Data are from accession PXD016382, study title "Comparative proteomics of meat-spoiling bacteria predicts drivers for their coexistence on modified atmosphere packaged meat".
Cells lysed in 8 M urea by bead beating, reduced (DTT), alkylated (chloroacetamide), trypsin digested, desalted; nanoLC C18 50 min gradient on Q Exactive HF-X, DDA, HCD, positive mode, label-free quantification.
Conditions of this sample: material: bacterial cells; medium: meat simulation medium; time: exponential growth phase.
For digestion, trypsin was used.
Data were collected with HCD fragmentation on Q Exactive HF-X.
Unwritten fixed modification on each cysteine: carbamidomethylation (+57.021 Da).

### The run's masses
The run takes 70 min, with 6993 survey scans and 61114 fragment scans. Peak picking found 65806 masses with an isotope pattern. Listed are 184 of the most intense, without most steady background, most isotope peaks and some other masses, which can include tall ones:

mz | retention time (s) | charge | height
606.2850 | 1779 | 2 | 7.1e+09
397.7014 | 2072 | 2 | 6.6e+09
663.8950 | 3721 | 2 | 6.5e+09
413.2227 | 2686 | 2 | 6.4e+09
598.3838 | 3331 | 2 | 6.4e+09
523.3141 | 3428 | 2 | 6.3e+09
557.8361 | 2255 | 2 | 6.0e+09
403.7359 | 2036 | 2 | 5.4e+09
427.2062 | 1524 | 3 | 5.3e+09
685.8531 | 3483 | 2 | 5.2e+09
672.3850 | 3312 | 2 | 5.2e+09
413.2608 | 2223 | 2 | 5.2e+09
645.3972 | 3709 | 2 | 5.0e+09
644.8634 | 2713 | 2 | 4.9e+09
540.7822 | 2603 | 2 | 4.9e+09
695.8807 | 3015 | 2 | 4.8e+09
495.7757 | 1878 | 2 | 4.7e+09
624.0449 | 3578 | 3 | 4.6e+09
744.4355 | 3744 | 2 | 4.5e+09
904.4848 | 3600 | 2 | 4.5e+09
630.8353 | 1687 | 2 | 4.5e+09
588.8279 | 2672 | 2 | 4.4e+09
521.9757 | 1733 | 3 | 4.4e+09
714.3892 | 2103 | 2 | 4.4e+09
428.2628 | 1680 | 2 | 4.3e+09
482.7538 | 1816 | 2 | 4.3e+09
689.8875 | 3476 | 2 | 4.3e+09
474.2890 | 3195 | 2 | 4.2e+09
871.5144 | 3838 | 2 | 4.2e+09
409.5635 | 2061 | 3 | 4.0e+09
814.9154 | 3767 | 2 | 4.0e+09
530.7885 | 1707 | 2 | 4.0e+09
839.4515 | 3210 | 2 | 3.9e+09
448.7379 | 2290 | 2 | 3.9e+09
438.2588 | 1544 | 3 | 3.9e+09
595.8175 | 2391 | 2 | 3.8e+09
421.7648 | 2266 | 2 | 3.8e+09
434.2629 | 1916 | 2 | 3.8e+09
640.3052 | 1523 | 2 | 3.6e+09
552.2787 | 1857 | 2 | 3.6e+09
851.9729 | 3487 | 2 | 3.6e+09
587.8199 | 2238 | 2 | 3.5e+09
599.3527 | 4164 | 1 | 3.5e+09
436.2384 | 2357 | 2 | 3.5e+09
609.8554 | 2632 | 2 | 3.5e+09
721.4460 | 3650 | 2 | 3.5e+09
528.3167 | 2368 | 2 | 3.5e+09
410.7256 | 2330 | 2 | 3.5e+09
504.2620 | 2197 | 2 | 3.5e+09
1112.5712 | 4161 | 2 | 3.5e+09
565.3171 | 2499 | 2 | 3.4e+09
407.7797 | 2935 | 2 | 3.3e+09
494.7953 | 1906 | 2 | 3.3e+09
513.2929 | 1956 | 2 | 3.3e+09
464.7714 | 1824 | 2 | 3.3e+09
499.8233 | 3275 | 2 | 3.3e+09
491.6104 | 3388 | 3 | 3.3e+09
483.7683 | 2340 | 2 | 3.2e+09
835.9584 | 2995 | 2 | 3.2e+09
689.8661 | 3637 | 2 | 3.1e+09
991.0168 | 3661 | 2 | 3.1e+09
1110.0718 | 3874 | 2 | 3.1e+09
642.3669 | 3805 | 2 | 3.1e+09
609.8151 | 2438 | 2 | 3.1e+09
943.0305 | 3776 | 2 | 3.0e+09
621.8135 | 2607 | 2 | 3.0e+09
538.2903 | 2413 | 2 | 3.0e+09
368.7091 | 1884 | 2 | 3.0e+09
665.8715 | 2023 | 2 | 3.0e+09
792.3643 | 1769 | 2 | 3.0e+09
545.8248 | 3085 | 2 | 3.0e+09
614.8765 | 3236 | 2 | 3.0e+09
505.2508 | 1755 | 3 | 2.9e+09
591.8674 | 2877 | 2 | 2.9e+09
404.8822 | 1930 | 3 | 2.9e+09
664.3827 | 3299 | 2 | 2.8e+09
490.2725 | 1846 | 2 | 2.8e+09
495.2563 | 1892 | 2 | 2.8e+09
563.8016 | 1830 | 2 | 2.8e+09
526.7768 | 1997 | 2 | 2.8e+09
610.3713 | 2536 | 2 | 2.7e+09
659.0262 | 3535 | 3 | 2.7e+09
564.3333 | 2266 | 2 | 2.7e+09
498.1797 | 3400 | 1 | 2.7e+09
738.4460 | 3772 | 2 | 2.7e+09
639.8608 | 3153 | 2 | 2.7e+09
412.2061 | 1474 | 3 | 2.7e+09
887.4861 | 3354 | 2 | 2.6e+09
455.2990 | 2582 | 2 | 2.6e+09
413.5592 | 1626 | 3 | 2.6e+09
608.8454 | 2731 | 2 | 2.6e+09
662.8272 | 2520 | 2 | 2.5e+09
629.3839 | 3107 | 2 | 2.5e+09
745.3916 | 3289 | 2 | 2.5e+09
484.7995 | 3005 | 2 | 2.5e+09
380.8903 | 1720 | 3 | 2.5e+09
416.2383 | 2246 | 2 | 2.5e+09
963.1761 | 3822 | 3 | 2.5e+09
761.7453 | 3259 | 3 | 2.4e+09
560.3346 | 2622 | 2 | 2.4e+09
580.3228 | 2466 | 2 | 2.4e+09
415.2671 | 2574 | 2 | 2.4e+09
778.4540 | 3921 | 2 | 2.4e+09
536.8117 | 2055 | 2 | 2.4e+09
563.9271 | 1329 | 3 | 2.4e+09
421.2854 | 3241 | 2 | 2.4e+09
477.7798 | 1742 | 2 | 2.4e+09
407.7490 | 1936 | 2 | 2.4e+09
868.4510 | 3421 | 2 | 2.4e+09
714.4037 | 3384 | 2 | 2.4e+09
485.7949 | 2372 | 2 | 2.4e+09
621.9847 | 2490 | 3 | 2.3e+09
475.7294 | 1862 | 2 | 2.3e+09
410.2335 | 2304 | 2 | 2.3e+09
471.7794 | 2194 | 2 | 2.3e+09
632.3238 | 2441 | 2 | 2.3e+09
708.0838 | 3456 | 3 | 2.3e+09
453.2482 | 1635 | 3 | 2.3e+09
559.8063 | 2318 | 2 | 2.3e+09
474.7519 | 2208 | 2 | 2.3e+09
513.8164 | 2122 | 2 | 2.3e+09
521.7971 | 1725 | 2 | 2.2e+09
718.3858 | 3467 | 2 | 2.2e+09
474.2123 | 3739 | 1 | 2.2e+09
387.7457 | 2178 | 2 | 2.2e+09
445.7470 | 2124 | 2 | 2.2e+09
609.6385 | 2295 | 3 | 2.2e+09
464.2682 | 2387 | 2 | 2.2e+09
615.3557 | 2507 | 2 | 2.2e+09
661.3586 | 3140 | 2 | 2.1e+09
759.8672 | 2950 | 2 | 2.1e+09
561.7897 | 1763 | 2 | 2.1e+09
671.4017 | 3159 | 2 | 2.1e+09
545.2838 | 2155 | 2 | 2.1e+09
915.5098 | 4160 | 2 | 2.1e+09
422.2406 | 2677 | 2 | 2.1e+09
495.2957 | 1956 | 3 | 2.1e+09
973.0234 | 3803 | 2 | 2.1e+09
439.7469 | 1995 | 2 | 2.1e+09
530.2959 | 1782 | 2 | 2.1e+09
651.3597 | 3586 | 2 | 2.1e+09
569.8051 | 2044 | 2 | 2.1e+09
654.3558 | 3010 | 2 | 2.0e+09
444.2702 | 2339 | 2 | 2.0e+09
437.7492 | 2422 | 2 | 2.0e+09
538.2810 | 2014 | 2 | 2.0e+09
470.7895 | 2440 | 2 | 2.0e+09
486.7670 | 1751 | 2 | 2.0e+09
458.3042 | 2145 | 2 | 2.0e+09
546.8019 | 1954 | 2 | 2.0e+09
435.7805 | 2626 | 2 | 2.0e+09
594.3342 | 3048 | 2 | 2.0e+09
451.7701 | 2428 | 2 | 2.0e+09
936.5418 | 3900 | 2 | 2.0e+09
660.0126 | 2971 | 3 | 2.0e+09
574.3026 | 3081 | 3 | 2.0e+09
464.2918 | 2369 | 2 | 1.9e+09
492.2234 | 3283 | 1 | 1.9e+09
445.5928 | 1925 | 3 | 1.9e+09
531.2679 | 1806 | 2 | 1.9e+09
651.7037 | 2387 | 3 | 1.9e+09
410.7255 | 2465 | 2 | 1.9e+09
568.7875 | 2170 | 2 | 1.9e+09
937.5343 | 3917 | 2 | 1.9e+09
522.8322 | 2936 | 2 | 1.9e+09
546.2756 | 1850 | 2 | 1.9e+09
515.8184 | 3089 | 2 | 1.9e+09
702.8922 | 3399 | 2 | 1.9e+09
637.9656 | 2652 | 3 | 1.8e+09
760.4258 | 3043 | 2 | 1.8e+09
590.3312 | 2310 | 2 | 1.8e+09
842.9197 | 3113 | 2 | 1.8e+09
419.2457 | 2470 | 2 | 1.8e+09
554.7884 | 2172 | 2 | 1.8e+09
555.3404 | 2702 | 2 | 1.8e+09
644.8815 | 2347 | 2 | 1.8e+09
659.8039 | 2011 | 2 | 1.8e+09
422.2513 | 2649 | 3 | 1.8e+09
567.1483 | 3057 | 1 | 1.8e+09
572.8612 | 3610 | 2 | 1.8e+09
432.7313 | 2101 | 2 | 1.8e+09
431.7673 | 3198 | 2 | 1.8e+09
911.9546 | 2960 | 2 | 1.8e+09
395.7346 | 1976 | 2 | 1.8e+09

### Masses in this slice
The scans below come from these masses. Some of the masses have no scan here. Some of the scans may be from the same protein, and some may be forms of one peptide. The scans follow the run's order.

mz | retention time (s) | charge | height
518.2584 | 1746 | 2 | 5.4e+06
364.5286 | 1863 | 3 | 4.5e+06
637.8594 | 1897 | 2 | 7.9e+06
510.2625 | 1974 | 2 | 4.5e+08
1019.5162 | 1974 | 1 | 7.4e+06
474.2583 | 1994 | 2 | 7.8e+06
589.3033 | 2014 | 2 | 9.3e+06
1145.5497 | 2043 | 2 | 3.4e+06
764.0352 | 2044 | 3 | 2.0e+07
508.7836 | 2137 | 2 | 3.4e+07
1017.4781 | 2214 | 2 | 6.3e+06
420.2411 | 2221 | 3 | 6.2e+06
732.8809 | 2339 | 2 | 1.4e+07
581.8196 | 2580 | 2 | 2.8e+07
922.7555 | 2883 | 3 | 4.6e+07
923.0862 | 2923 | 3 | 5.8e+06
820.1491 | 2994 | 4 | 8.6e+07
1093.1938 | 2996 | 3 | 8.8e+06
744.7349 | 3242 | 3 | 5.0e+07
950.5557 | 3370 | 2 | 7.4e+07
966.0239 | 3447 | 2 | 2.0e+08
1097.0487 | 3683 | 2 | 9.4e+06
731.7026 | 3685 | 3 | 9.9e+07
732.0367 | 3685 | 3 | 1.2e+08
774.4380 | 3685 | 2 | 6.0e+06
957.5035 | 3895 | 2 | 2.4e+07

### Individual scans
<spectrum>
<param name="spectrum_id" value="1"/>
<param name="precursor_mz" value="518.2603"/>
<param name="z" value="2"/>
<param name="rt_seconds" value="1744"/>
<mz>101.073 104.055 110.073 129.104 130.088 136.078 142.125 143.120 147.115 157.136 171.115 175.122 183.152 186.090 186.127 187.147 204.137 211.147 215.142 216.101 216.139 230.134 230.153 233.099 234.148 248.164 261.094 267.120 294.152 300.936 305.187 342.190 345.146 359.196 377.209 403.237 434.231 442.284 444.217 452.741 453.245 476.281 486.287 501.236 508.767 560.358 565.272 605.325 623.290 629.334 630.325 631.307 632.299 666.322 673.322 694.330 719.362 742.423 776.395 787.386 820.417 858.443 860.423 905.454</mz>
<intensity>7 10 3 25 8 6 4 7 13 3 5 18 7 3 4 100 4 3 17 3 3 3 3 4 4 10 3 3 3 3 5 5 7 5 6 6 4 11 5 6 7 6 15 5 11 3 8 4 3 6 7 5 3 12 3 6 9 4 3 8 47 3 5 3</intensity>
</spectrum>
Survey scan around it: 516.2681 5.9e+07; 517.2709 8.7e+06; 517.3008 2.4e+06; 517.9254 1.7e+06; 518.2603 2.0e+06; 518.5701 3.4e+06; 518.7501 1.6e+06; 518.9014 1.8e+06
Rank 1: MPIAGGNTM[Oxidation]K
Assignment confidence: strong
Protein: Flavocytochrome c (CKN69_03050, A0A5F0MG62)
Explained peaks: 104.055 M immonium, 129.104 y1-18, 130.088 y1-17, 147.115 y1, 230.153 y2-64, 294.152 y2, 342.190 b3, 452.741 y9^2, 453.245 y9^2 iso1, 623.290 y6, 630.325 y7-64, 694.330 y7
Probably mixed in: TITNEVETK/2 at m/z 517.78, with 215.142 b2, 248.164 y2, 377.209 y3, 476.281 y4, 605.325 y5, 820.417 y7

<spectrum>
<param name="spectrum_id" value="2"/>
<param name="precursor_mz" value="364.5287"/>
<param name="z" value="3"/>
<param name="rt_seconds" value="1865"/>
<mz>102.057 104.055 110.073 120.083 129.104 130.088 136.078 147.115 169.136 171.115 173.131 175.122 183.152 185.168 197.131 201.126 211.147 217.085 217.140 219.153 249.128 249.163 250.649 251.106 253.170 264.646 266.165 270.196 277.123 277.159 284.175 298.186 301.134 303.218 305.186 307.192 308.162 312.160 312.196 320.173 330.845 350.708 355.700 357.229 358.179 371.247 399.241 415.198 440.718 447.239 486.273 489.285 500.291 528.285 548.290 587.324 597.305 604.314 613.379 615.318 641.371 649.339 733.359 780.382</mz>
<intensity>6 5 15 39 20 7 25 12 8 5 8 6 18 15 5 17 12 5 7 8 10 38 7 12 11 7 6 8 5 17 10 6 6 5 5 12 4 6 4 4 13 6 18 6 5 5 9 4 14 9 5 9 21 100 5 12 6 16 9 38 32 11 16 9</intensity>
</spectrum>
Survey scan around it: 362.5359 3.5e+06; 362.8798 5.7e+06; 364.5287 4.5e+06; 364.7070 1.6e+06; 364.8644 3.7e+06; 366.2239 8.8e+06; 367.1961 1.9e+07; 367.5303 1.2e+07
Rank 1: TPLMTTYHK
Assignment confidence: strong
Protein: Tyrosine recombinase XerC (xerC, A0A5F0MRT4)
Explained peaks: 104.055 M immonium, 110.073 H immonium, 129.104 y1-18, 130.088 y1-17, 136.078 Y immonium, 147.115 y1, 171.115 a2, 266.165 y2-18, 284.175 y2, 312.196 b3, 330.845 y8^3, 447.239 y3, 548.290 y4, 649.339 y5, 780.382 y6

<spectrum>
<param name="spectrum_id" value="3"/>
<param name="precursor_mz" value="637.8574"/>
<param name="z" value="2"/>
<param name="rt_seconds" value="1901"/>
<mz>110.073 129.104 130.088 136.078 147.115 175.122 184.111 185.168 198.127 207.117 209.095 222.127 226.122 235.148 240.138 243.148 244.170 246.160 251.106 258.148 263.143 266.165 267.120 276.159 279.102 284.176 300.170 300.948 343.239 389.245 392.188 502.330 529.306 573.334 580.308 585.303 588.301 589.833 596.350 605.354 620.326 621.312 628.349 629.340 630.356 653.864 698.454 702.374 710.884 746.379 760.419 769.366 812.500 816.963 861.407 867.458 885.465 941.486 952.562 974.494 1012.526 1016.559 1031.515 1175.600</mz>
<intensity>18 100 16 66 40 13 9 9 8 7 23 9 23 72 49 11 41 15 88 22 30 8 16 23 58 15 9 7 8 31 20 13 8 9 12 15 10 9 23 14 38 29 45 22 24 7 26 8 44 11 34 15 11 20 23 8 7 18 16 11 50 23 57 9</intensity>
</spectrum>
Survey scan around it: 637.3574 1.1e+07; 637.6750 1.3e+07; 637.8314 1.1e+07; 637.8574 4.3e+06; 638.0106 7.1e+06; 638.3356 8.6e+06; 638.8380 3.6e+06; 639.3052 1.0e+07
Rank 1: EKGM[Oxidation]NPVILEK at M+1
Assignment confidence: very strong
Protein: Flavocytochrome c (CKN69_03050, A0A5F0MG62)
Explained peaks: 129.104 y1-18, 130.088 y1-17, 147.115 y1, 240.138 b2-18, 258.148 b2, 276.159 y2, 389.245 y3, 502.330 y4, 605.354 p-64^2, 628.349 p-18^2, 698.454 y6, 812.500 y7, 867.458 b8-18, 885.465 b8, 952.562 y9-64, 1016.559 y9

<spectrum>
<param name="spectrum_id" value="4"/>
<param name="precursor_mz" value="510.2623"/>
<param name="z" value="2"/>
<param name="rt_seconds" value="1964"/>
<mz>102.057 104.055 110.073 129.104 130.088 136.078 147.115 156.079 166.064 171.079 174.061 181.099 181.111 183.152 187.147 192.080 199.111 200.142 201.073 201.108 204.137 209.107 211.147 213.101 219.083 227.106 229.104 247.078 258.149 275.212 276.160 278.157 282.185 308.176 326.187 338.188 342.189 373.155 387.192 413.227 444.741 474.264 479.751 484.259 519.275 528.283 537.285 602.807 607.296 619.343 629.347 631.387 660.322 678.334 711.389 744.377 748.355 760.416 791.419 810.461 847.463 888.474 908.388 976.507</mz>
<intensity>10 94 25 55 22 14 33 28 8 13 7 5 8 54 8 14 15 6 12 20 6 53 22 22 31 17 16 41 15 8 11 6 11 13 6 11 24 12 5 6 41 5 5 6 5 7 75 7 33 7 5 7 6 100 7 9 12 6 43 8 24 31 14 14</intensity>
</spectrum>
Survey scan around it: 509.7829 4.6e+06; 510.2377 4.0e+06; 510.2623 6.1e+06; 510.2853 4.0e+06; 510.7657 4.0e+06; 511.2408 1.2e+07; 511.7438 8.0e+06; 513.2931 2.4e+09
Relative to scan 1, this peptide measures about 16.00 Da lighter. The peaks in common include scan 1's b3 and y1. Moved by the same mass, divided by the ion's charge: that scan's y2 to 278.157, y6 to 607.296, y7 to 678.334, y9^2 to 444.741.
Rank 1: MPIAGGNTMK
Assignment confidence: very strong
Protein: Flavocytochrome c (CKN69_03050, A0A5F0MG62)
Explained peaks: 104.055 M immonium, 129.104 y1-18, 130.088 y1-17, 147.115 y1, 201.108 a2, 229.104 b2, 278.157 y2, 282.185 internal PIA, 342.189 b3, 413.227 b4, 444.741 y9^2, 607.296 y6, 660.322 y7-18, 678.334 y7, 791.419 y8, 888.474 y9

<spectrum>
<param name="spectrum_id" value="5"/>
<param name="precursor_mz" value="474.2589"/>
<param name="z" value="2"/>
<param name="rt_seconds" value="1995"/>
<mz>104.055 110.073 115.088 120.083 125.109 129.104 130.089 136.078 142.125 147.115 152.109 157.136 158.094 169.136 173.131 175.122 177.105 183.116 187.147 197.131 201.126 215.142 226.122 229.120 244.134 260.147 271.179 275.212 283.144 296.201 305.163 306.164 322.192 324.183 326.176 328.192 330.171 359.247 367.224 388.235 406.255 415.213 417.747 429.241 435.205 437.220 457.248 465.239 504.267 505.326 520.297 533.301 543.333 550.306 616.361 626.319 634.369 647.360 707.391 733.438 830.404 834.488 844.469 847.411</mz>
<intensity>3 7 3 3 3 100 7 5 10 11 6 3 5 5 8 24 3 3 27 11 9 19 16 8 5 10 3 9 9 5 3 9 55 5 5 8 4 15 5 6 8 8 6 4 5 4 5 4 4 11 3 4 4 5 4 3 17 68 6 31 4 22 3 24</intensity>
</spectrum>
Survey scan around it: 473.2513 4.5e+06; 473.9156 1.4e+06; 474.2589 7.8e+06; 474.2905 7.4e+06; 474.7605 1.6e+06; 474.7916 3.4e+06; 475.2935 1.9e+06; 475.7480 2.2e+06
Rank 1: GDKPLDFR
Assignment confidence: very strong
Protein: Tyrosine recombinase XerC (xerC, A0A5F0MRT4)
Explained peaks: 120.083 F immonium, 158.094 y1-17, 175.122 y1, 283.144 b3-18, 305.163 y2-17, 322.192 y2, 324.183 y5^2, 326.176 internal PLD, 388.235 y6^2, 437.220 y3, 550.306 y4, 626.319 b6, 647.360 y5

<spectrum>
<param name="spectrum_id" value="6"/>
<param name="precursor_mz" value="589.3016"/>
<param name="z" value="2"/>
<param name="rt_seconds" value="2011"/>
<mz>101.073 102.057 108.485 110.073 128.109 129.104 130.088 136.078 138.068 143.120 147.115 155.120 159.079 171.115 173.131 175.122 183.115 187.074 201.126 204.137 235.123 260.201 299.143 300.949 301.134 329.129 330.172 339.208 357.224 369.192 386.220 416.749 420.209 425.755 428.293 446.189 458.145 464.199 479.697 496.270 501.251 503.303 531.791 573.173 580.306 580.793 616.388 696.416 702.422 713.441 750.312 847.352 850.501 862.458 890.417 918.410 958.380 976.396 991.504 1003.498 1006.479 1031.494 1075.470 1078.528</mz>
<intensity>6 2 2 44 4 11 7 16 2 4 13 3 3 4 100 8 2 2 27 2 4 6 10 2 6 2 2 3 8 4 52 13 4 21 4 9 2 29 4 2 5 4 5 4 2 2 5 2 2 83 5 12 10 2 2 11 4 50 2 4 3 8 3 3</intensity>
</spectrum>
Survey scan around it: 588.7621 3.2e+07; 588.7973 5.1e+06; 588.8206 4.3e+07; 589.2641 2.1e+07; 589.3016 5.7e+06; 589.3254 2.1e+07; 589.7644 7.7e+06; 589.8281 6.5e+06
Rank 1: VSECSNIQLK
Assignment confidence: weak
Also possible: VSECSNIQIK [very weak]
Protein: Tyrosine recombinase XerC (xerC, A0A5F0MRT4), if the peptide is right
Explained peaks for the first candidate: 101.073 Q immonium, 102.057 E immonium, 129.104 y1-18, 130.088 y1-17, 147.115 y1, 260.201 y2, 580.306 p-18^2, 580.793 p-17^2, 702.422 y6, 862.458 y7, 890.417 a8, 918.410 b8, 991.504 y8, 1003.498 a9, 1031.494 b9, 1078.528 y9
Probably mixed in: YYHPLQVTR/2 at m/z 588.82, with 175.122 y1, 464.199 b3, 503.303 y4, 616.388 y5, 713.441 y6, 850.501 y7

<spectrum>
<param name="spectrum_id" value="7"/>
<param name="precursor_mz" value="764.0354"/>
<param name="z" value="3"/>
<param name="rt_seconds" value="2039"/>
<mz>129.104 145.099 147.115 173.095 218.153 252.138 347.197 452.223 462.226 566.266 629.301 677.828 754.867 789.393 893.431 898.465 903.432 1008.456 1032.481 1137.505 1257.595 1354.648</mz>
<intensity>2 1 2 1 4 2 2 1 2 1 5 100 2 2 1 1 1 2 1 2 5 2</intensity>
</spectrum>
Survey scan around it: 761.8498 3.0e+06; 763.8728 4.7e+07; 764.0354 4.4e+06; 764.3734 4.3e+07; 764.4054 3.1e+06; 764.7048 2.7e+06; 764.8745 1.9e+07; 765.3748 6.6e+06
Rank 1: EKAETSEATTGASETSYTALDK
Assignment confidence: weak
Protein: Flavocytochrome c (CKN69_03050, A0A5F0MG62), if the peptide is right
Explained peaks: 147.115 y1, 898.465 y8, 1008.456 y20-17^2

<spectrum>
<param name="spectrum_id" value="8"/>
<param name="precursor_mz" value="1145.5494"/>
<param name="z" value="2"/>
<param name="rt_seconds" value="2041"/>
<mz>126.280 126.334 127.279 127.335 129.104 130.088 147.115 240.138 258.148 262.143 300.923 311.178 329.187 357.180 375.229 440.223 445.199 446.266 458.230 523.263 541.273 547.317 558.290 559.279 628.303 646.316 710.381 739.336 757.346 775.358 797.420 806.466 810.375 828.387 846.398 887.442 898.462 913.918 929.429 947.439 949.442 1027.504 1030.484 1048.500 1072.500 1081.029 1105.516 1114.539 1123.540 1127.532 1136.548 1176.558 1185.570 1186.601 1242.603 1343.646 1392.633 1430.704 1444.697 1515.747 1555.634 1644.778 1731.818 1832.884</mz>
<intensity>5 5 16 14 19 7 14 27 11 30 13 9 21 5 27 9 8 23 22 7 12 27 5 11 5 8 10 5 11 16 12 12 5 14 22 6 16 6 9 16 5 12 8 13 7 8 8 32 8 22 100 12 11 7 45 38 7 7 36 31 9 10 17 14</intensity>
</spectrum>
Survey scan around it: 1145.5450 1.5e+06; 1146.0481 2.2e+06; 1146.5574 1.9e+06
Rank 1: EKAETSEATTGASETSYTALDK
Assignment confidence: very strong
Protein: Flavocytochrome c (CKN69_03050, A0A5F0MG62)
Explained peaks: 129.104 y1-18, 130.088 y1-17, 147.115 y1, 240.138 b2-18, 258.148 b2, 262.143 y2, 311.178 b3-18, 329.187 b3, 375.229 y3, 440.223 b4-18, 446.266 y4, 458.230 b4, 541.273 b5-18, 547.317 y5, 559.279 b5, 628.303 b6-18, 646.316 b6, 710.381 y6, 757.346 b7-18, 775.358 b7, 797.420 y7, 828.387 b8-18, 846.398 b8, 898.462 y8, 913.918 b18-18^2, 929.429 b9-18, 947.439 b9, 949.442 b19-18^2, 1027.504 y9, 1030.484 b10-18, 1048.500 b10, 1072.500 b21^2, 1081.029 y21^2, 1105.516 b11, 1114.539 y10, 1136.548 p-18^2, 1176.558 b12, 1185.570 y11, 1242.603 y12, 1343.646 y13, 1392.633 b14, 1444.697 y14, 1515.747 y15, 1644.778 y16, 1731.818 y17, 1832.884 y18

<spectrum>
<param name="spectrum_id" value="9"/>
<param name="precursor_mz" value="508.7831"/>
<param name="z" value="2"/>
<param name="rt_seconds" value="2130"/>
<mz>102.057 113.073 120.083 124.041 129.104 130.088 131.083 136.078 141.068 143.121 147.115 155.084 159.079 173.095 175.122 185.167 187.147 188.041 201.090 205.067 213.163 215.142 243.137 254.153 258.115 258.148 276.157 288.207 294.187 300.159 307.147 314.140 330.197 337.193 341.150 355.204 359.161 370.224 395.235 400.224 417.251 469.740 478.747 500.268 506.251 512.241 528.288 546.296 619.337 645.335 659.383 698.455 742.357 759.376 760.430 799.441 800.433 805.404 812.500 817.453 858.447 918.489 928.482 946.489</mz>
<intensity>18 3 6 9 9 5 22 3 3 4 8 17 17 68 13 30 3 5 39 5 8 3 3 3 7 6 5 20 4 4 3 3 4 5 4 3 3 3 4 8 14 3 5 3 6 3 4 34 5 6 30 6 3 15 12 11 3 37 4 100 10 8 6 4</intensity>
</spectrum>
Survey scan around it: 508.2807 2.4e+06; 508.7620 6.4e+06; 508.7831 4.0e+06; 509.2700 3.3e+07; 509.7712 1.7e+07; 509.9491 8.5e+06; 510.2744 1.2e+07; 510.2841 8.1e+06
Rank 1: GM[Oxidation]NPVILEK
Assignment confidence: strong
Protein: Flavocytochrome c (CKN69_03050, A0A5F0MG62)
Explained peaks: 102.057 E immonium, 129.104 y1-18, 130.088 y1-17, 141.068 b2-64, 147.115 y1, 205.067 b2, 258.148 y2-18, 276.157 y2, 500.268 p-17^2, 698.455 y6, 812.500 y7
Probably mixed in: SAVNSYTFK/2 at m/z 508.76, with 159.079 b2, 294.187 y2, 395.235 y3, 645.335 y5, 759.376 y6, 858.447 y7

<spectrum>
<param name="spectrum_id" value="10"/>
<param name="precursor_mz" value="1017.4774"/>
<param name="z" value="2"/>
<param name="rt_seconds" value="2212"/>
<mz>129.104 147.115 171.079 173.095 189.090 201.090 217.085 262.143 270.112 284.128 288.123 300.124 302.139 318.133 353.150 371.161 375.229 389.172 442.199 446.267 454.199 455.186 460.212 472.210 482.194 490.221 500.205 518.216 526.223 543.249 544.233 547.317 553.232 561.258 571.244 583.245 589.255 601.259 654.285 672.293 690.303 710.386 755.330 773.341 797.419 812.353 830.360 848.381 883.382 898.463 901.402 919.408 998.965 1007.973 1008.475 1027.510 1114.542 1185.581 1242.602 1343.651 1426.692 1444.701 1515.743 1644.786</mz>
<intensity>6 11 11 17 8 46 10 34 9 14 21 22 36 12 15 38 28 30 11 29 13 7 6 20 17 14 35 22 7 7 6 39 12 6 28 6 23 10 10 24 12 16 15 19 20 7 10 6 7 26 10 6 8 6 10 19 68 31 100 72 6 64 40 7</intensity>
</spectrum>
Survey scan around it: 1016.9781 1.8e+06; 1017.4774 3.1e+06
Rank 1: AETSEATTGASETSYTALDK at M+1
Assignment confidence: very strong
Protein: Flavocytochrome c (CKN69_03050, A0A5F0MG62)
Explained peaks: 129.104 y1-18, 147.115 y1, 171.079 internal TS-18, 173.095 a2, 189.090 internal TS, 201.090 b2, 217.085 internal SE, 262.143 y2, 270.112 internal SEA-18, 284.128 b3-18, 288.123 internal SEA, 300.124 internal ETS-18, 302.139 b3, 318.133 internal ETS, 371.161 b4-18, 375.229 y3, 389.172 b4, 446.267 y4, 490.221 a5, 500.205 b5-18, 518.216 b5, 547.317 y5, 561.258 a6, 571.244 b6-18, 589.255 b6, 672.293 b7-18, 690.303 b7, 710.386 y6, 773.341 b8-18, 797.419 y7, 830.360 b9-18, 848.381 b9, 898.463 y8, 901.402 b10-18, 919.408 b10, 1007.973 p-18^2, 1008.475 p-18^2 iso1, 1027.510 y9, 1114.542 y10, 1185.581 y11, 1242.602 y12, 1343.651 y13, 1426.692 y14-18, 1444.701 y14, 1515.743 y15, 1644.786 y16

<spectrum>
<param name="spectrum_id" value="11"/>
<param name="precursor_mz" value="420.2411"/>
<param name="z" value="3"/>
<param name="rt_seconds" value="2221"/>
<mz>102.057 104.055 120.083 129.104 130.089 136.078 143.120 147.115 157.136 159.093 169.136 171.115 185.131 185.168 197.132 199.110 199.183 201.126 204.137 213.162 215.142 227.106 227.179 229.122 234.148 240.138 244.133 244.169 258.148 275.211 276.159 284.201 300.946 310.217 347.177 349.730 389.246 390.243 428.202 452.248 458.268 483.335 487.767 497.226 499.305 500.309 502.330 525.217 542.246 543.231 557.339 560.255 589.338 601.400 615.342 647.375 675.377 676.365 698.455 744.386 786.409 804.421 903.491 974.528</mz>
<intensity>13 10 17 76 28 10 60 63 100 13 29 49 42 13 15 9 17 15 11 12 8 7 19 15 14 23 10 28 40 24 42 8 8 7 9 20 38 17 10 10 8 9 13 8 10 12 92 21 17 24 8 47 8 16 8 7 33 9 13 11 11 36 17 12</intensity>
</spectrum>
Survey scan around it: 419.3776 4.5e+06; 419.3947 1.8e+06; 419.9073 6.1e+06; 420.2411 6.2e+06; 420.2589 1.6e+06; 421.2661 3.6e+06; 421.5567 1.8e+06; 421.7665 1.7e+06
Rank 1: EKGMNPVILEK at M+1
Assignment confidence: very strong
Protein: Flavocytochrome c (CKN69_03050, A0A5F0MG62)
Explained peaks: 102.057 a1, 104.055 M immonium, 129.104 y1-18, 130.089 y1-17, 147.115 y1, 240.138 b2-18, 258.148 b2, 276.159 y2, 310.217 internal PVI, 349.730 y6^2, 389.246 y3, 428.202 b4-18, 502.330 y4, 542.246 b5-18, 543.231 b5-17, 560.255 b5, 601.400 y5, 698.455 y6

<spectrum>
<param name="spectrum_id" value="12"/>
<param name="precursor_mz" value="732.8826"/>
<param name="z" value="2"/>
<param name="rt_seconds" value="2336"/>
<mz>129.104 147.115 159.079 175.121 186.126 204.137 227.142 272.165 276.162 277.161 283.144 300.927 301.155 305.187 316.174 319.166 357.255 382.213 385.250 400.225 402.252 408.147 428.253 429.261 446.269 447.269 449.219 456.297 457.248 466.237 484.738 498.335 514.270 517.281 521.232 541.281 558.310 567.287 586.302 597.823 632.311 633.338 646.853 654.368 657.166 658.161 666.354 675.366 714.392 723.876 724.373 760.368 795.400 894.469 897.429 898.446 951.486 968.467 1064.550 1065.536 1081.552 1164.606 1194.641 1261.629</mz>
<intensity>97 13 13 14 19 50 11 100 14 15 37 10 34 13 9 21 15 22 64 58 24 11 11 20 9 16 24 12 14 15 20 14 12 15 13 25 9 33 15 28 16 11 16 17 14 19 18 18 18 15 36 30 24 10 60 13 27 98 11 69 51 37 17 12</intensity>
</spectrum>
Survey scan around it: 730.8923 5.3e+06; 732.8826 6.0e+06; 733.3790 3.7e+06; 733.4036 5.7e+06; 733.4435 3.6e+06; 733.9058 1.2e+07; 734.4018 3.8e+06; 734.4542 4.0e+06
Rank 1: DGKVNGVEVTFDGK
Assignment confidence: very strong
Protein: Flavocytochrome c (CKN69_03050, A0A5F0MG62)
Explained peaks: 129.104 y1-18, 147.115 y1, 186.126 y2-18, 204.137 y2, 283.144 b3-18, 301.155 b3, 319.166 y3, 382.213 b4-18, 400.225 b4, 466.237 y4, 514.270 b5, 567.287 y5, 646.853 y12^2, 666.354 y6, 675.366 y13^2, 723.876 p-18^2, 724.373 p-17^2, 795.400 y7, 894.469 y8, 951.486 y9, 1065.536 y10, 1164.606 y11, 1261.629 b12
Probably mixed in: SALLIAHQDDINR/2 at m/z 733.40, with 159.079 b2, 175.121 y1, 272.165 b3, 385.250 b4, 402.252 y3, 498.335 b5, 517.281 y4, 632.311 y5, 760.368 y6, 897.429 y7, 968.467 y8, 1064.550 b10, 1081.552 y9, 1194.641 y10

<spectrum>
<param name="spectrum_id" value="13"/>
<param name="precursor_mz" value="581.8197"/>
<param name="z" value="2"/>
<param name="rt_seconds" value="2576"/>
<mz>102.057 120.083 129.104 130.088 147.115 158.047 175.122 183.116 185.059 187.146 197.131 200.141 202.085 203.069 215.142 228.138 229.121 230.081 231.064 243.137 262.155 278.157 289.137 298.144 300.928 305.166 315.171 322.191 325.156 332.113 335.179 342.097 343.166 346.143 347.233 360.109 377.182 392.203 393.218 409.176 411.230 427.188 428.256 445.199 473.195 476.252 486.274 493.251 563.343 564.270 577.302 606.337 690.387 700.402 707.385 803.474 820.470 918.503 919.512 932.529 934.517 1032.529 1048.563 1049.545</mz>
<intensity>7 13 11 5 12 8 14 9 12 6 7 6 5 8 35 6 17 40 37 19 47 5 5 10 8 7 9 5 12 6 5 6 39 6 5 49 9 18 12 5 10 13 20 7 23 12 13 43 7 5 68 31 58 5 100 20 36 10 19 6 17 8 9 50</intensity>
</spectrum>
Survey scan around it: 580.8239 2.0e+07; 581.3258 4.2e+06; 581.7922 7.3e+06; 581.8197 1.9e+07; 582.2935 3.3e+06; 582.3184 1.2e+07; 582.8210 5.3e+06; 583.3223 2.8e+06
Rank 1: LN[Deamidated]NITITGGMK
Assignment confidence: moderate
Also possible: LN[Deamidated]NLTITGGMK [very weak]
Protein: Flavocytochrome c (CKN69_03050, A0A5F0MG62)
Explained peaks for the first candidate: 129.104 y1-18, 130.088 y1-17, 147.115 y1, 229.121 b2, 278.157 y2, 315.171 a3, 325.156 b3-18, 335.179 y3, 343.166 b3, 392.203 y4, 493.251 y5, 606.337 y6, 707.385 y7, 820.470 y8, 934.517 y9, 1049.545 y10

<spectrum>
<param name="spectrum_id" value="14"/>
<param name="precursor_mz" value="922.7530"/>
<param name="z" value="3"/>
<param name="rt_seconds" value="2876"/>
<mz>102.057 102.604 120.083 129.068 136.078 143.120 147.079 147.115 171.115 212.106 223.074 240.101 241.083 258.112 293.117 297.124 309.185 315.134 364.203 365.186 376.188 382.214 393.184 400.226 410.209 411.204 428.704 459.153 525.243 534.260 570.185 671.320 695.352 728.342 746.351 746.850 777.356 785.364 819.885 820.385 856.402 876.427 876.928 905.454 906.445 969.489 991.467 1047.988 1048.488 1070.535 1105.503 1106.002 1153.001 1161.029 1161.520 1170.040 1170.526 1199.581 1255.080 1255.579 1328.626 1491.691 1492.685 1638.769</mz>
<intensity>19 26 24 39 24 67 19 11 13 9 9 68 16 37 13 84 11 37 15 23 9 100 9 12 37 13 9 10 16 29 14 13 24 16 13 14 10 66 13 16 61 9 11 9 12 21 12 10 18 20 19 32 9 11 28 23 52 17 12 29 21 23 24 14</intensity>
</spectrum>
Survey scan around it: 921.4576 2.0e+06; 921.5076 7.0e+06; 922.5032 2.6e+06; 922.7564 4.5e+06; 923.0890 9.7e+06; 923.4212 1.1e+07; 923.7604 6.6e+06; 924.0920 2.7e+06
Rank 1: EQGIEDNNDLFYEETLAGGHGTNDK
Assignment confidence: very strong
Protein: Flavocytochrome c (CKN69_03050, A0A5F0MG62)
Explained peaks: 102.057 a1, 120.083 F immonium, 129.068 internal AG, 136.078 Y immonium, 143.120 internal GI-28, 147.115 y1, 171.115 internal GI, 240.101 b2-18, 241.083 b2-17, 258.112 b2, 293.117 internal YE, 297.124 b3-18, 315.134 b3, 376.188 y3, 393.184 y8^2, 410.209 b4-18, 428.704 y9^2, 459.153 internal DNND, 534.260 y5, 671.320 y6, 728.342 y7, 746.351 y14^2, 746.850 y14^2 iso1, 785.364 y8, 819.885 y15^2, 820.385 y15^2 iso1, 856.402 y9, 876.427 y16^2, 876.928 y16^2 iso1, 969.489 y10, 1047.988 y19^2, 1048.488 y19^2 iso1, 1070.535 y11, 1105.503 y20^2, 1106.002 y20^2 iso1, 1161.520 y21-17^2, 1199.581 y12, 1255.080 y23^2, 1255.579 y23^2 iso1, 1328.626 y13, 1491.691 y14, 1492.685 y14 iso1, 1638.769 y15

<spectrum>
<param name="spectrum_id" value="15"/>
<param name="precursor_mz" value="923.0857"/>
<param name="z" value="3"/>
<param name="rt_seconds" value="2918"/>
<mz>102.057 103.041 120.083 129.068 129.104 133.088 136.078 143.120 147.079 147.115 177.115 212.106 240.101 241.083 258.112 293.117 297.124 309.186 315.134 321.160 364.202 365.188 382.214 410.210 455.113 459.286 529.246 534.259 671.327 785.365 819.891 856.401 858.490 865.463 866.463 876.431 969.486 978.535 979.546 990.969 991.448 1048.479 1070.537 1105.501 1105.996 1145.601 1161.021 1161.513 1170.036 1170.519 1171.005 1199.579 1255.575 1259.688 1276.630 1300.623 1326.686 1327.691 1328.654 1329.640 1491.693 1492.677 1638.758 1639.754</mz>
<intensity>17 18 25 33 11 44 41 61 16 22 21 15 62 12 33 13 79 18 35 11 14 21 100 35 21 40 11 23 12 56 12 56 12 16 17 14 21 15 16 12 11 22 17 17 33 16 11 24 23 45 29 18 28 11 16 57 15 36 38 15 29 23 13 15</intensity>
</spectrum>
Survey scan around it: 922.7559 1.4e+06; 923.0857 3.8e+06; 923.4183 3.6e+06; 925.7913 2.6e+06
Against scan 14, the neutral mass is about 1.00 Da heavier. Recurring here: scan 14's y9, y10, y11, y12, y14, y15, y15^2 and y16^2. Moved by the same mass, divided by the ion's charge: that scan's y19^2 to 1048.479, y20^2 to 1105.996, y23^2 to 1255.575.
Rank 1: EQGIEDN[Deamidated]NDLFYEETLAGGHGTNDK
Assignment confidence: weak
Also possible: EQGIEDNN[Deamidated]DLFYEETLAGGHGTNDK [very weak]
Protein: Flavocytochrome c (CKN69_03050, A0A5F0MG62)
Explained peaks for the first candidate: 102.057 a1, 120.083 F immonium, 129.068 internal AG, 129.104 y1-18, 136.078 Y immonium, 147.115 y1, 240.101 b2-18, 241.083 b2-17, 258.112 b2, 293.117 internal YE, 297.124 b3-18, 315.134 b3, 410.210 b4-18, 534.259 y5, 671.327 y6, 785.365 y8, 819.891 y15^2, 856.401 y9, 876.431 y16^2, 969.486 y10, 990.969 y18^2, 1048.479 y19^2, 1070.537 y11, 1105.996 y20^2, 1161.513 y21-18^2, 1170.519 y21^2, 1199.579 y12, 1255.575 y23^2, 1491.693 y14, 1638.758 y15, 1639.754 y15 iso1

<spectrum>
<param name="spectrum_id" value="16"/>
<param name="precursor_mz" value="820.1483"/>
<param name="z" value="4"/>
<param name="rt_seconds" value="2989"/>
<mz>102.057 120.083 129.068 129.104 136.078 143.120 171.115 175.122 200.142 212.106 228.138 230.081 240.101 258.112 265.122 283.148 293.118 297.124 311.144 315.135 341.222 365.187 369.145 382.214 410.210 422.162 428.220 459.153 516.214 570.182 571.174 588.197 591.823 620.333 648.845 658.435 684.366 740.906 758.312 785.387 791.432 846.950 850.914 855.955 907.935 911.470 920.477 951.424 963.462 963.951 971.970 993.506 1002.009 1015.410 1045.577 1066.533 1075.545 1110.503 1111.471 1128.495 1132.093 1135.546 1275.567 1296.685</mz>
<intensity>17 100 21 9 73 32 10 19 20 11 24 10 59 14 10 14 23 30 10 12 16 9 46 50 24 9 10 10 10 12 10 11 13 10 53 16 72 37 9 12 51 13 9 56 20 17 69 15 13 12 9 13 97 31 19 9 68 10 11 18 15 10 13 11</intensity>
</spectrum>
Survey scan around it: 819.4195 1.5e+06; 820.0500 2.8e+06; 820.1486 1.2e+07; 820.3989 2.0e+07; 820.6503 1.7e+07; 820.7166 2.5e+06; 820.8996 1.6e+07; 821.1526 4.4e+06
Compared with scan 14, this peptide measures about 511.33 Da heavier. Shared peaks include scan 14's b2 and b3. Shifted by that mass, divided by the ion's charge: scan 14's y1 to 658.435 (y5 here), y5 to 1045.577 (y9 here), y8 to 1296.685 (y12 here), y8^2 to 648.845 (y12^2 here), y9^2 to 684.366 (y13^2 here).
Rank 1: EQGIEDNNDLFYEETLAGGHGTNDKELLR
Assignment confidence: very strong
Protein: Flavocytochrome c (CKN69_03050, A0A5F0MG62)
Explained peaks: 102.057 a1, 120.083 F immonium, 129.068 internal AG, 136.078 Y immonium, 143.120 internal GI-28, 171.115 internal GI, 175.122 y1, 230.081 internal DN, 240.101 b2-18, 258.112 b2, 265.122 internal YE-28, 283.148 internal FY-28, 293.118 internal YE, 297.124 b3-18, 311.144 internal FY, 315.135 b3, 410.210 b4-18, 422.162 internal YEE, 428.220 b4, 459.153 internal DNND, 591.823 y10^2, 620.333 y11^2, 648.845 y12^2, 658.435 y5, 684.366 y13^2, 740.906 y14^2, 791.432 y15^2, 846.950 y16-18^2, 855.955 y16^2, 911.470 y17-18^2, 920.477 y17^2, 1002.009 y18^2, 1015.410 b9, 1045.577 y9, 1066.533 y19-18^2, 1075.545 y19^2, 1111.471 b10-17, 1128.495 b10, 1132.093 y20^2, 1275.567 b11, 1296.685 y12

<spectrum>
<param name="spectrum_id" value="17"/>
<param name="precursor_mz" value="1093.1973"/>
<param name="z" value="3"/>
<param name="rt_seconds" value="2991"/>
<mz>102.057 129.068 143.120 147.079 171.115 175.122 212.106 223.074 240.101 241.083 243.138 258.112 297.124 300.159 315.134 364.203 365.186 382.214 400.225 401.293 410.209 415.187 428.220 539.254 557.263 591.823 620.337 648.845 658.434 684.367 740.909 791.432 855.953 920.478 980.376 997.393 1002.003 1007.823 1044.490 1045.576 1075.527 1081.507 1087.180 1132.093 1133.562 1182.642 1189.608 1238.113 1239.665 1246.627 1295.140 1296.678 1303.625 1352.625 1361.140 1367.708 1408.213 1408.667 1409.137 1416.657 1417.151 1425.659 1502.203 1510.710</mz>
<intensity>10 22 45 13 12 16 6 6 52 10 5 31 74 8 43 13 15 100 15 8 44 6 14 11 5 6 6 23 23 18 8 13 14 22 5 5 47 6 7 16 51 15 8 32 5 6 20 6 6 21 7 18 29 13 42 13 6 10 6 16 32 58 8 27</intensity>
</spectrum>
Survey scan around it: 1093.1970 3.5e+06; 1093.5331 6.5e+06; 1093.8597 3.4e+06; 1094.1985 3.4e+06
The same neutral mass as scan 16, at another charge and at about the same time. Shared peaks include scan 16's y12^2, y13^2, y14^2, y15^2, y16^2, y17^2, y18^2 and y20^2.
Rank 1: EQGIEDNNDLFYEETLAGGHGTNDKELLR
Assignment confidence: very strong
Protein: Flavocytochrome c (CKN69_03050, A0A5F0MG62)
Explained peaks: 102.057 a1, 129.068 internal AG, 143.120 internal GI-28, 171.115 internal GI, 175.122 y1, 240.101 b2-18, 241.083 b2-17, 243.138 internal IE, 258.112 b2, 297.124 b3-18, 300.159 internal GIE, 315.134 b3, 400.225 a4, 401.293 y3, 410.209 b4-18, 415.187 internal GIED, 428.220 b4, 539.254 b5-18, 557.263 b5, 591.823 y10^2, 620.337 y11^2, 648.845 y12^2, 658.434 y5, 684.367 y13^2, 740.909 y14^2, 791.432 y15^2, 855.953 y16^2, 920.478 y17^2, 997.393 b9-18, 1002.003 y18^2, 1045.576 y9, 1087.180 p-18^3, 1132.093 y20^2, 1182.642 y10, 1189.608 y21^2, 1238.113 y22-17^2, 1239.665 y11, 1246.627 y22^2, 1295.140 y23-17^2, 1296.678 y12, 1361.140 y24^2, 1367.708 y13, 1416.657 y25-18^2, 1417.151 y25-17^2, 1502.203 y27-17^2

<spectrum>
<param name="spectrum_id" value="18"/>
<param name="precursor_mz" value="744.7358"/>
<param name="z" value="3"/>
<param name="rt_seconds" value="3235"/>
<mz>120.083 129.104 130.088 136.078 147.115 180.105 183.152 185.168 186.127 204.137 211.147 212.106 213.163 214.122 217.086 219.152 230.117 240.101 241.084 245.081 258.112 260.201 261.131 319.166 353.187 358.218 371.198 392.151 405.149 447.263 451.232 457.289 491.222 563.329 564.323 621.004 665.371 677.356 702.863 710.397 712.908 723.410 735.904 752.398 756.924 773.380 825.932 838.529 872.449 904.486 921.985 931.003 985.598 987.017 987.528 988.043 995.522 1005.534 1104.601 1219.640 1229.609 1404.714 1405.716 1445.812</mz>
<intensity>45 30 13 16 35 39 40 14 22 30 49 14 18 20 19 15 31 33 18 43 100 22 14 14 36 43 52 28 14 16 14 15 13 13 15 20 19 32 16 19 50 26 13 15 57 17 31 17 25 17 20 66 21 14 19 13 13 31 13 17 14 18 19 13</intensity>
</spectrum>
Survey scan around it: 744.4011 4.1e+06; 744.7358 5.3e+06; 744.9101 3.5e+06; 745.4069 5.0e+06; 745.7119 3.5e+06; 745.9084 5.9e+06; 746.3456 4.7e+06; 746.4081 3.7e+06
Rank 1: QEIPLFVNADVTNITEKDGK at M+1
Assignment confidence: very strong
Protein: Flavocytochrome c (CKN69_03050, A0A5F0MG62)
Explained peaks: 120.083 F immonium, 129.104 y1-18, 130.088 y1-17, 147.115 y1, 183.152 internal IP-28, 186.127 y2-18, 204.137 y2, 211.147 internal IP, 214.122 internal VN, 230.117 a2, 240.101 b2-18, 241.084 b2-17, 258.112 b2, 319.166 y3, 353.187 b3-18, 358.218 internal PLF, 371.198 b3, 447.263 y4, 457.289 internal PLFV, 563.329 b5-18, 621.004 y17^3, 677.356 y6, 702.863 y13^2, 710.397 b6-18, 752.398 y14^2, 825.932 y15^2, 904.486 y8, 931.003 y17^2, 1005.534 y9, 1104.601 y10, 1219.640 y11, 1404.714 y13, 1405.716 y13 iso1

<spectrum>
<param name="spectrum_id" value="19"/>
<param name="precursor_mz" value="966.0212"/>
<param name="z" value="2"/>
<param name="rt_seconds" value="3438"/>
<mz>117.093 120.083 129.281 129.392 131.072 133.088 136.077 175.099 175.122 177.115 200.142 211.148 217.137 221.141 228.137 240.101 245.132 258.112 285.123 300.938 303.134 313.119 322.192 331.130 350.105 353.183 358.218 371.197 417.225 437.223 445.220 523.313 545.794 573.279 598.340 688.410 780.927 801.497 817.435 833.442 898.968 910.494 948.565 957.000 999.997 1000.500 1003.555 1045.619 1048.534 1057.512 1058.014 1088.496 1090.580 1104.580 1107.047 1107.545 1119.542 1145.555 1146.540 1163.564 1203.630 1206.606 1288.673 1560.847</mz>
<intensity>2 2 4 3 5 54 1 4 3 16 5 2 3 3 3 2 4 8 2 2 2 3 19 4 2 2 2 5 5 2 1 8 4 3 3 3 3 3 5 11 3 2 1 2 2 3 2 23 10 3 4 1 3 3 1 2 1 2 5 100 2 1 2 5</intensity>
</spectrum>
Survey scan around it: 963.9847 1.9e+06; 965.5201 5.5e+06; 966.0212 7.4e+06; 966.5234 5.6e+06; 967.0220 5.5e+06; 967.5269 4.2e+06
Rank 1: QEIPLFVNADVTNITEK
Assignment confidence: weak
Protein: Flavocytochrome c (CKN69_03050, A0A5F0MG62), if the peptide is right
Explained peaks: 120.083 F immonium, 240.101 b2-18, 258.112 b2, 353.183 b3-18, 371.197 b3, 780.927 y14^2, 1203.630 y11, 1560.847 y14

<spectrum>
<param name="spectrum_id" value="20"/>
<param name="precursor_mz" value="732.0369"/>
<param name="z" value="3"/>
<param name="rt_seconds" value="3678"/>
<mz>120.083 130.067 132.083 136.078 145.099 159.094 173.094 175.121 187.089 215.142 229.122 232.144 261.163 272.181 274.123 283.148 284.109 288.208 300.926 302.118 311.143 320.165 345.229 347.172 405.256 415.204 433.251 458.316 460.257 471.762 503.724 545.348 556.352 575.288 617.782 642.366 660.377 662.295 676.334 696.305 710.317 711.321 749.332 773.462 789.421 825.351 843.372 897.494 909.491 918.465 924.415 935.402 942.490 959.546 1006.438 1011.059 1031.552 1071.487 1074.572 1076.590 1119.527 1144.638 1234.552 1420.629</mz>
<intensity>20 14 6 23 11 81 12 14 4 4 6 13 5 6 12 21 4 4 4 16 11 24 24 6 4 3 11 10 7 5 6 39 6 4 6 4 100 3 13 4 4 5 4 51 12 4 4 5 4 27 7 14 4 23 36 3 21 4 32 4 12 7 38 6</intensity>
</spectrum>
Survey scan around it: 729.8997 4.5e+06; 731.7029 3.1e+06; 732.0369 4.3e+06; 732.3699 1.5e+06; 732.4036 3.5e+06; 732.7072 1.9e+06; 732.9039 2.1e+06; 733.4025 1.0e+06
Rank 1: YFVDHSGEAIDWLDSIGIR at M+1
Assignment confidence: very strong
Protein: Flavocytochrome c (CKN69_03050, A0A5F0MG62)
Explained peaks: 120.083 F immonium, 136.078 Y immonium, 159.094 W immonium, 175.121 y1, 229.122 internal ID, 274.123 internal DW-28, 283.148 a2, 288.208 y2, 302.118 internal DW, 311.143 b2, 345.229 y3, 415.204 internal IDW, 458.316 y4, 471.762 y8-17^2, 503.724 b9^2, 545.348 y5, 617.782 b11^2, 642.366 y6-18, 660.377 y6, 662.295 b5, 749.332 b6, 773.462 y7, 935.402 b8, 959.546 y8, 1006.438 b9, 1074.572 y9, 1119.527 b10, 1234.552 b11, 1420.629 b12

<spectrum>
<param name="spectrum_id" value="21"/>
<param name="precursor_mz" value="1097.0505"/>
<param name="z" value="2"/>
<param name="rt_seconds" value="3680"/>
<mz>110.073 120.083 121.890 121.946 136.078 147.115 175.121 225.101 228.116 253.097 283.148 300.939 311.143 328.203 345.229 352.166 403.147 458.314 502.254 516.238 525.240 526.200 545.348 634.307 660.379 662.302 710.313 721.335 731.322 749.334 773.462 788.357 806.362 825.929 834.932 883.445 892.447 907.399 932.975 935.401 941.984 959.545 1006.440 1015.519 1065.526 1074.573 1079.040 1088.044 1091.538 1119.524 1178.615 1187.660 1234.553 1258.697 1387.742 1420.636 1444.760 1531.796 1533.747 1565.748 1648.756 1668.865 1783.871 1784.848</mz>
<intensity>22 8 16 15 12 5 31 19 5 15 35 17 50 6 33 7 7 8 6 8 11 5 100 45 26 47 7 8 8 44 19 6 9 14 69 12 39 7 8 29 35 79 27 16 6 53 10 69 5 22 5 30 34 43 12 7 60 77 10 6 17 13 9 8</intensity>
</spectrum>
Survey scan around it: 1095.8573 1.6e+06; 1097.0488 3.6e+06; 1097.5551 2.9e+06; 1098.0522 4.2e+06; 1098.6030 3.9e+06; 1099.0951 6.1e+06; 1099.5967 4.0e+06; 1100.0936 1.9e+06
Rank 1: YFVDHSGEAIDWLDSIGIR
Assignment confidence: very strong
Protein: Flavocytochrome c (CKN69_03050, A0A5F0MG62)
Explained peaks: 110.073 H immonium, 120.083 F immonium, 136.078 Y immonium, 175.121 y1, 225.101 internal HS, 253.097 internal DH, 283.148 a2, 311.143 b2, 328.203 y3-17, 345.229 y3, 352.166 internal VDH, 458.314 y4, 525.240 b4, 545.348 y5, 634.307 a5, 660.379 y6, 662.302 b5, 731.322 b6-18, 749.334 b6, 773.462 y7, 806.362 b7, 825.929 y15-18^2, 834.932 y15^2, 883.445 y16-18^2, 892.447 y16^2, 932.975 y17-18^2, 935.401 b8, 941.984 y17^2, 959.545 y8, 1006.440 b9, 1015.519 y18^2, 1074.573 y9, 1088.044 p-18^2, 1091.538 a10, 1119.524 b10, 1187.660 y10, 1234.553 b11, 1258.697 y11, 1387.742 y12, 1420.636 b12, 1444.760 y13, 1531.796 y14, 1648.756 b14, 1668.865 y15, 1783.871 y16

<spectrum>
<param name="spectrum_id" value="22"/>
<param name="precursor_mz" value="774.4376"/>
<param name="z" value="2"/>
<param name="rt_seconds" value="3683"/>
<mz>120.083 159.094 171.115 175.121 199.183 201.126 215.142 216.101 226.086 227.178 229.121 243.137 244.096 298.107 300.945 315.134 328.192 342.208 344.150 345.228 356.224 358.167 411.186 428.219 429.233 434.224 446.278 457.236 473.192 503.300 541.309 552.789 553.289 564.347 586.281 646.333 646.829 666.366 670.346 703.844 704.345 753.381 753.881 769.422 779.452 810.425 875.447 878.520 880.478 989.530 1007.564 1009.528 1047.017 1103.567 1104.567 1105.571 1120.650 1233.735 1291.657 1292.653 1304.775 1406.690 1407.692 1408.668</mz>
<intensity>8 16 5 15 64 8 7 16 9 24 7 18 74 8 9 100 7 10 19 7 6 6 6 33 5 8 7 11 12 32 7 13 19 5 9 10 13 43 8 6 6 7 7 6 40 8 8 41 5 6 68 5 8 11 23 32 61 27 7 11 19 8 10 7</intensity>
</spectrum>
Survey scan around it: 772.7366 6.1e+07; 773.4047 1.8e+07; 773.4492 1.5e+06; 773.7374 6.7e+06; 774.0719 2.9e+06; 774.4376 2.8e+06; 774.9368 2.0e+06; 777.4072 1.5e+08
Rank 1: NEALLEVLYGTGIR
Assignment confidence: very strong
Protein: Tyrosine recombinase XerC (xerC, A0A5F0MRT4)
Explained peaks: 171.115 internal GI, 175.121 y1, 199.183 internal LL-28, 201.126 internal EV-28, 215.142 internal LE-28, 216.101 a2, 226.086 b2-18, 227.178 internal LL, 229.121 internal EV, 243.137 internal LE, 244.096 b2, 298.107 b3-17, 315.134 b3, 342.208 internal LEV, 345.228 y3, 356.224 internal LLE, 428.219 b4, 446.278 y4, 503.300 y5, 541.309 b5, 666.366 y6, 670.346 b6, 769.422 b7, 779.452 y7, 878.520 y8, 1007.564 y9, 1120.650 y10, 1233.735 y11, 1304.775 y12

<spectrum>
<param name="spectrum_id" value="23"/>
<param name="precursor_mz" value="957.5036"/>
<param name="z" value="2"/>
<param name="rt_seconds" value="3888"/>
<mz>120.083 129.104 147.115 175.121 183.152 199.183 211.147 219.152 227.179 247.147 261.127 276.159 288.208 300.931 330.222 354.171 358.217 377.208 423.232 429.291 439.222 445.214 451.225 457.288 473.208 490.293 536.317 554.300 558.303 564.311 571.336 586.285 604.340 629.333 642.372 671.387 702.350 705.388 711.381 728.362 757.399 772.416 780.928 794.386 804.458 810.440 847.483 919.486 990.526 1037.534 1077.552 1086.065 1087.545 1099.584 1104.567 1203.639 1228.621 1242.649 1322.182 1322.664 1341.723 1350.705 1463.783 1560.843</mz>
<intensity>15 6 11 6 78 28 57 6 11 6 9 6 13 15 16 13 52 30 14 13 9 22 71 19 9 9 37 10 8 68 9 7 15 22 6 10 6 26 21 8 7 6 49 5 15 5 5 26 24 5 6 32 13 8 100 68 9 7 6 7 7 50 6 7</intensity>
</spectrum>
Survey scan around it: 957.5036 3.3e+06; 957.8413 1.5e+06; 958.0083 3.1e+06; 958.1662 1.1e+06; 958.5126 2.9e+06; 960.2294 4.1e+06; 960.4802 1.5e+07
Rank 1: [Gln->pyro-Glu]-QEIPLFVNADVTNITEK
Assignment confidence: strong
Protein: Flavocytochrome c (CKN69_03050, A0A5F0MG62)
Explained peaks: 120.083 F immonium, 129.104 y1-18, 147.115 y1, 183.152 internal IP-28, 211.147 internal IP, 219.152 internal FV-28, 247.147 internal FV, 276.159 y2, 354.171 b3, 358.217 internal PLF, 377.208 y3, 423.232 a4, 451.225 b4, 457.288 internal PLFV, 490.293 y4, 536.317 a5, 564.311 b5, 604.340 y5, 642.372 internal PLFVNA, 705.388 y6, 711.381 b6, 772.416 y14-17^2, 780.928 y14^2, 804.458 y7, 919.486 y8, 990.526 y9, 1087.545 y10-17, 1104.567 y10, 1203.639 y11, 1350.705 y12, 1463.783 y13, 1560.843 y14

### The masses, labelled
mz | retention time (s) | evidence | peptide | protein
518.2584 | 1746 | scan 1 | MPIAGGNTM[Oxidation]K | Flavocytochrome c (A0A5F0MG62)
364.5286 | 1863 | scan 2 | TPLMTTYHK | xerC
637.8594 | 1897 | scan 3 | EKGM[Oxidation]NPVILEK at M+1 | Flavocytochrome c (A0A5F0MG62)
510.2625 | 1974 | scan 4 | MPIAGGNTMK | Flavocytochrome c (A0A5F0MG62)
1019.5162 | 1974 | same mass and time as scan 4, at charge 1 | MPIAGGNTMK | Flavocytochrome c (A0A5F0MG62)
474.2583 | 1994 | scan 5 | GDKPLDFR | xerC
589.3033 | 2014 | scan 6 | VSECSNIQLK (uncertain) | xerC, if the peptide is right
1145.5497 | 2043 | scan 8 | EKAETSEATTGASETSYTALDK | Flavocytochrome c (A0A5F0MG62)
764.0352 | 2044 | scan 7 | EKAETSEATTGASETSYTALDK (uncertain) | Flavocytochrome c (A0A5F0MG62), if the peptide is right
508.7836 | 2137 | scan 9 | GM[Oxidation]NPVILEK | Flavocytochrome c (A0A5F0MG62)
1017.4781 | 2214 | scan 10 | AETSEATTGASETSYTALDK at M+1 | Flavocytochrome c (A0A5F0MG62)
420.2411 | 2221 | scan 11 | EKGMNPVILEK at M+1 | Flavocytochrome c (A0A5F0MG62)
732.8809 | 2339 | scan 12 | DGKVNGVEVTFDGK | Flavocytochrome c (A0A5F0MG62)
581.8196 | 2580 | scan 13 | LN[Deamidated]NITITGGMK (I or L uncertain) | Flavocytochrome c (A0A5F0MG62)
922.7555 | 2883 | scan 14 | EQGIEDNNDLFYEETLAGGHGTNDK | Flavocytochrome c (A0A5F0MG62)
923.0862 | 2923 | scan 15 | EQGIEDN[Deamidated]NDLFYEETLAGGHGTNDK (site uncertain) | Flavocytochrome c (A0A5F0MG62)
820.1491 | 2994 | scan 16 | EQGIEDNNDLFYEETLAGGHGTNDKELLR | Flavocytochrome c (A0A5F0MG62)
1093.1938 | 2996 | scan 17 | EQGIEDNNDLFYEETLAGGHGTNDKELLR | Flavocytochrome c (A0A5F0MG62)
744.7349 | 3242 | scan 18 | QEIPLFVNADVTNITEKDGK at M+1 | Flavocytochrome c (A0A5F0MG62)
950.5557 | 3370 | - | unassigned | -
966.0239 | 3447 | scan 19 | QEIPLFVNADVTNITEK (uncertain) | Flavocytochrome c (A0A5F0MG62), if the peptide is right
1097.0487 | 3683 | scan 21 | YFVDHSGEAIDWLDSIGIR | Flavocytochrome c (A0A5F0MG62)
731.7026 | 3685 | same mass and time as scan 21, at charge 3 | YFVDHSGEAIDWLDSIGIR | Flavocytochrome c (A0A5F0MG62)
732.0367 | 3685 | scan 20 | YFVDHSGEAIDWLDSIGIR at M+1 | Flavocytochrome c (A0A5F0MG62)
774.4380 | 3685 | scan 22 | NEALLEVLYGTGIR | xerC
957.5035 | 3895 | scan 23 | [Gln->pyro-Glu]-QEIPLFVNADVTNITEK | Flavocytochrome c (A0A5F0MG62)

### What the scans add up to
- Scans 1, 3, 4, 8, 9, 10, 11, 12, 13, 14, 15, 16, 17, 18, 20, 21 and 23: 12 peptides of Flavocytochrome c (CKN69_03050, A0A5F0MG62). These scans cover residues 37-58, 83-103, 118-176 and 204-234 of its 508 residues. Scans 7 and 19 may belong here too.
- Scans 2, 5 and 22: 3 peptides of Tyrosine recombinase XerC (xerC, A0A5F0MRT4). These scans cover residues 127-148 and 198-206 of its 299 residues. Scan 6 may belong here too.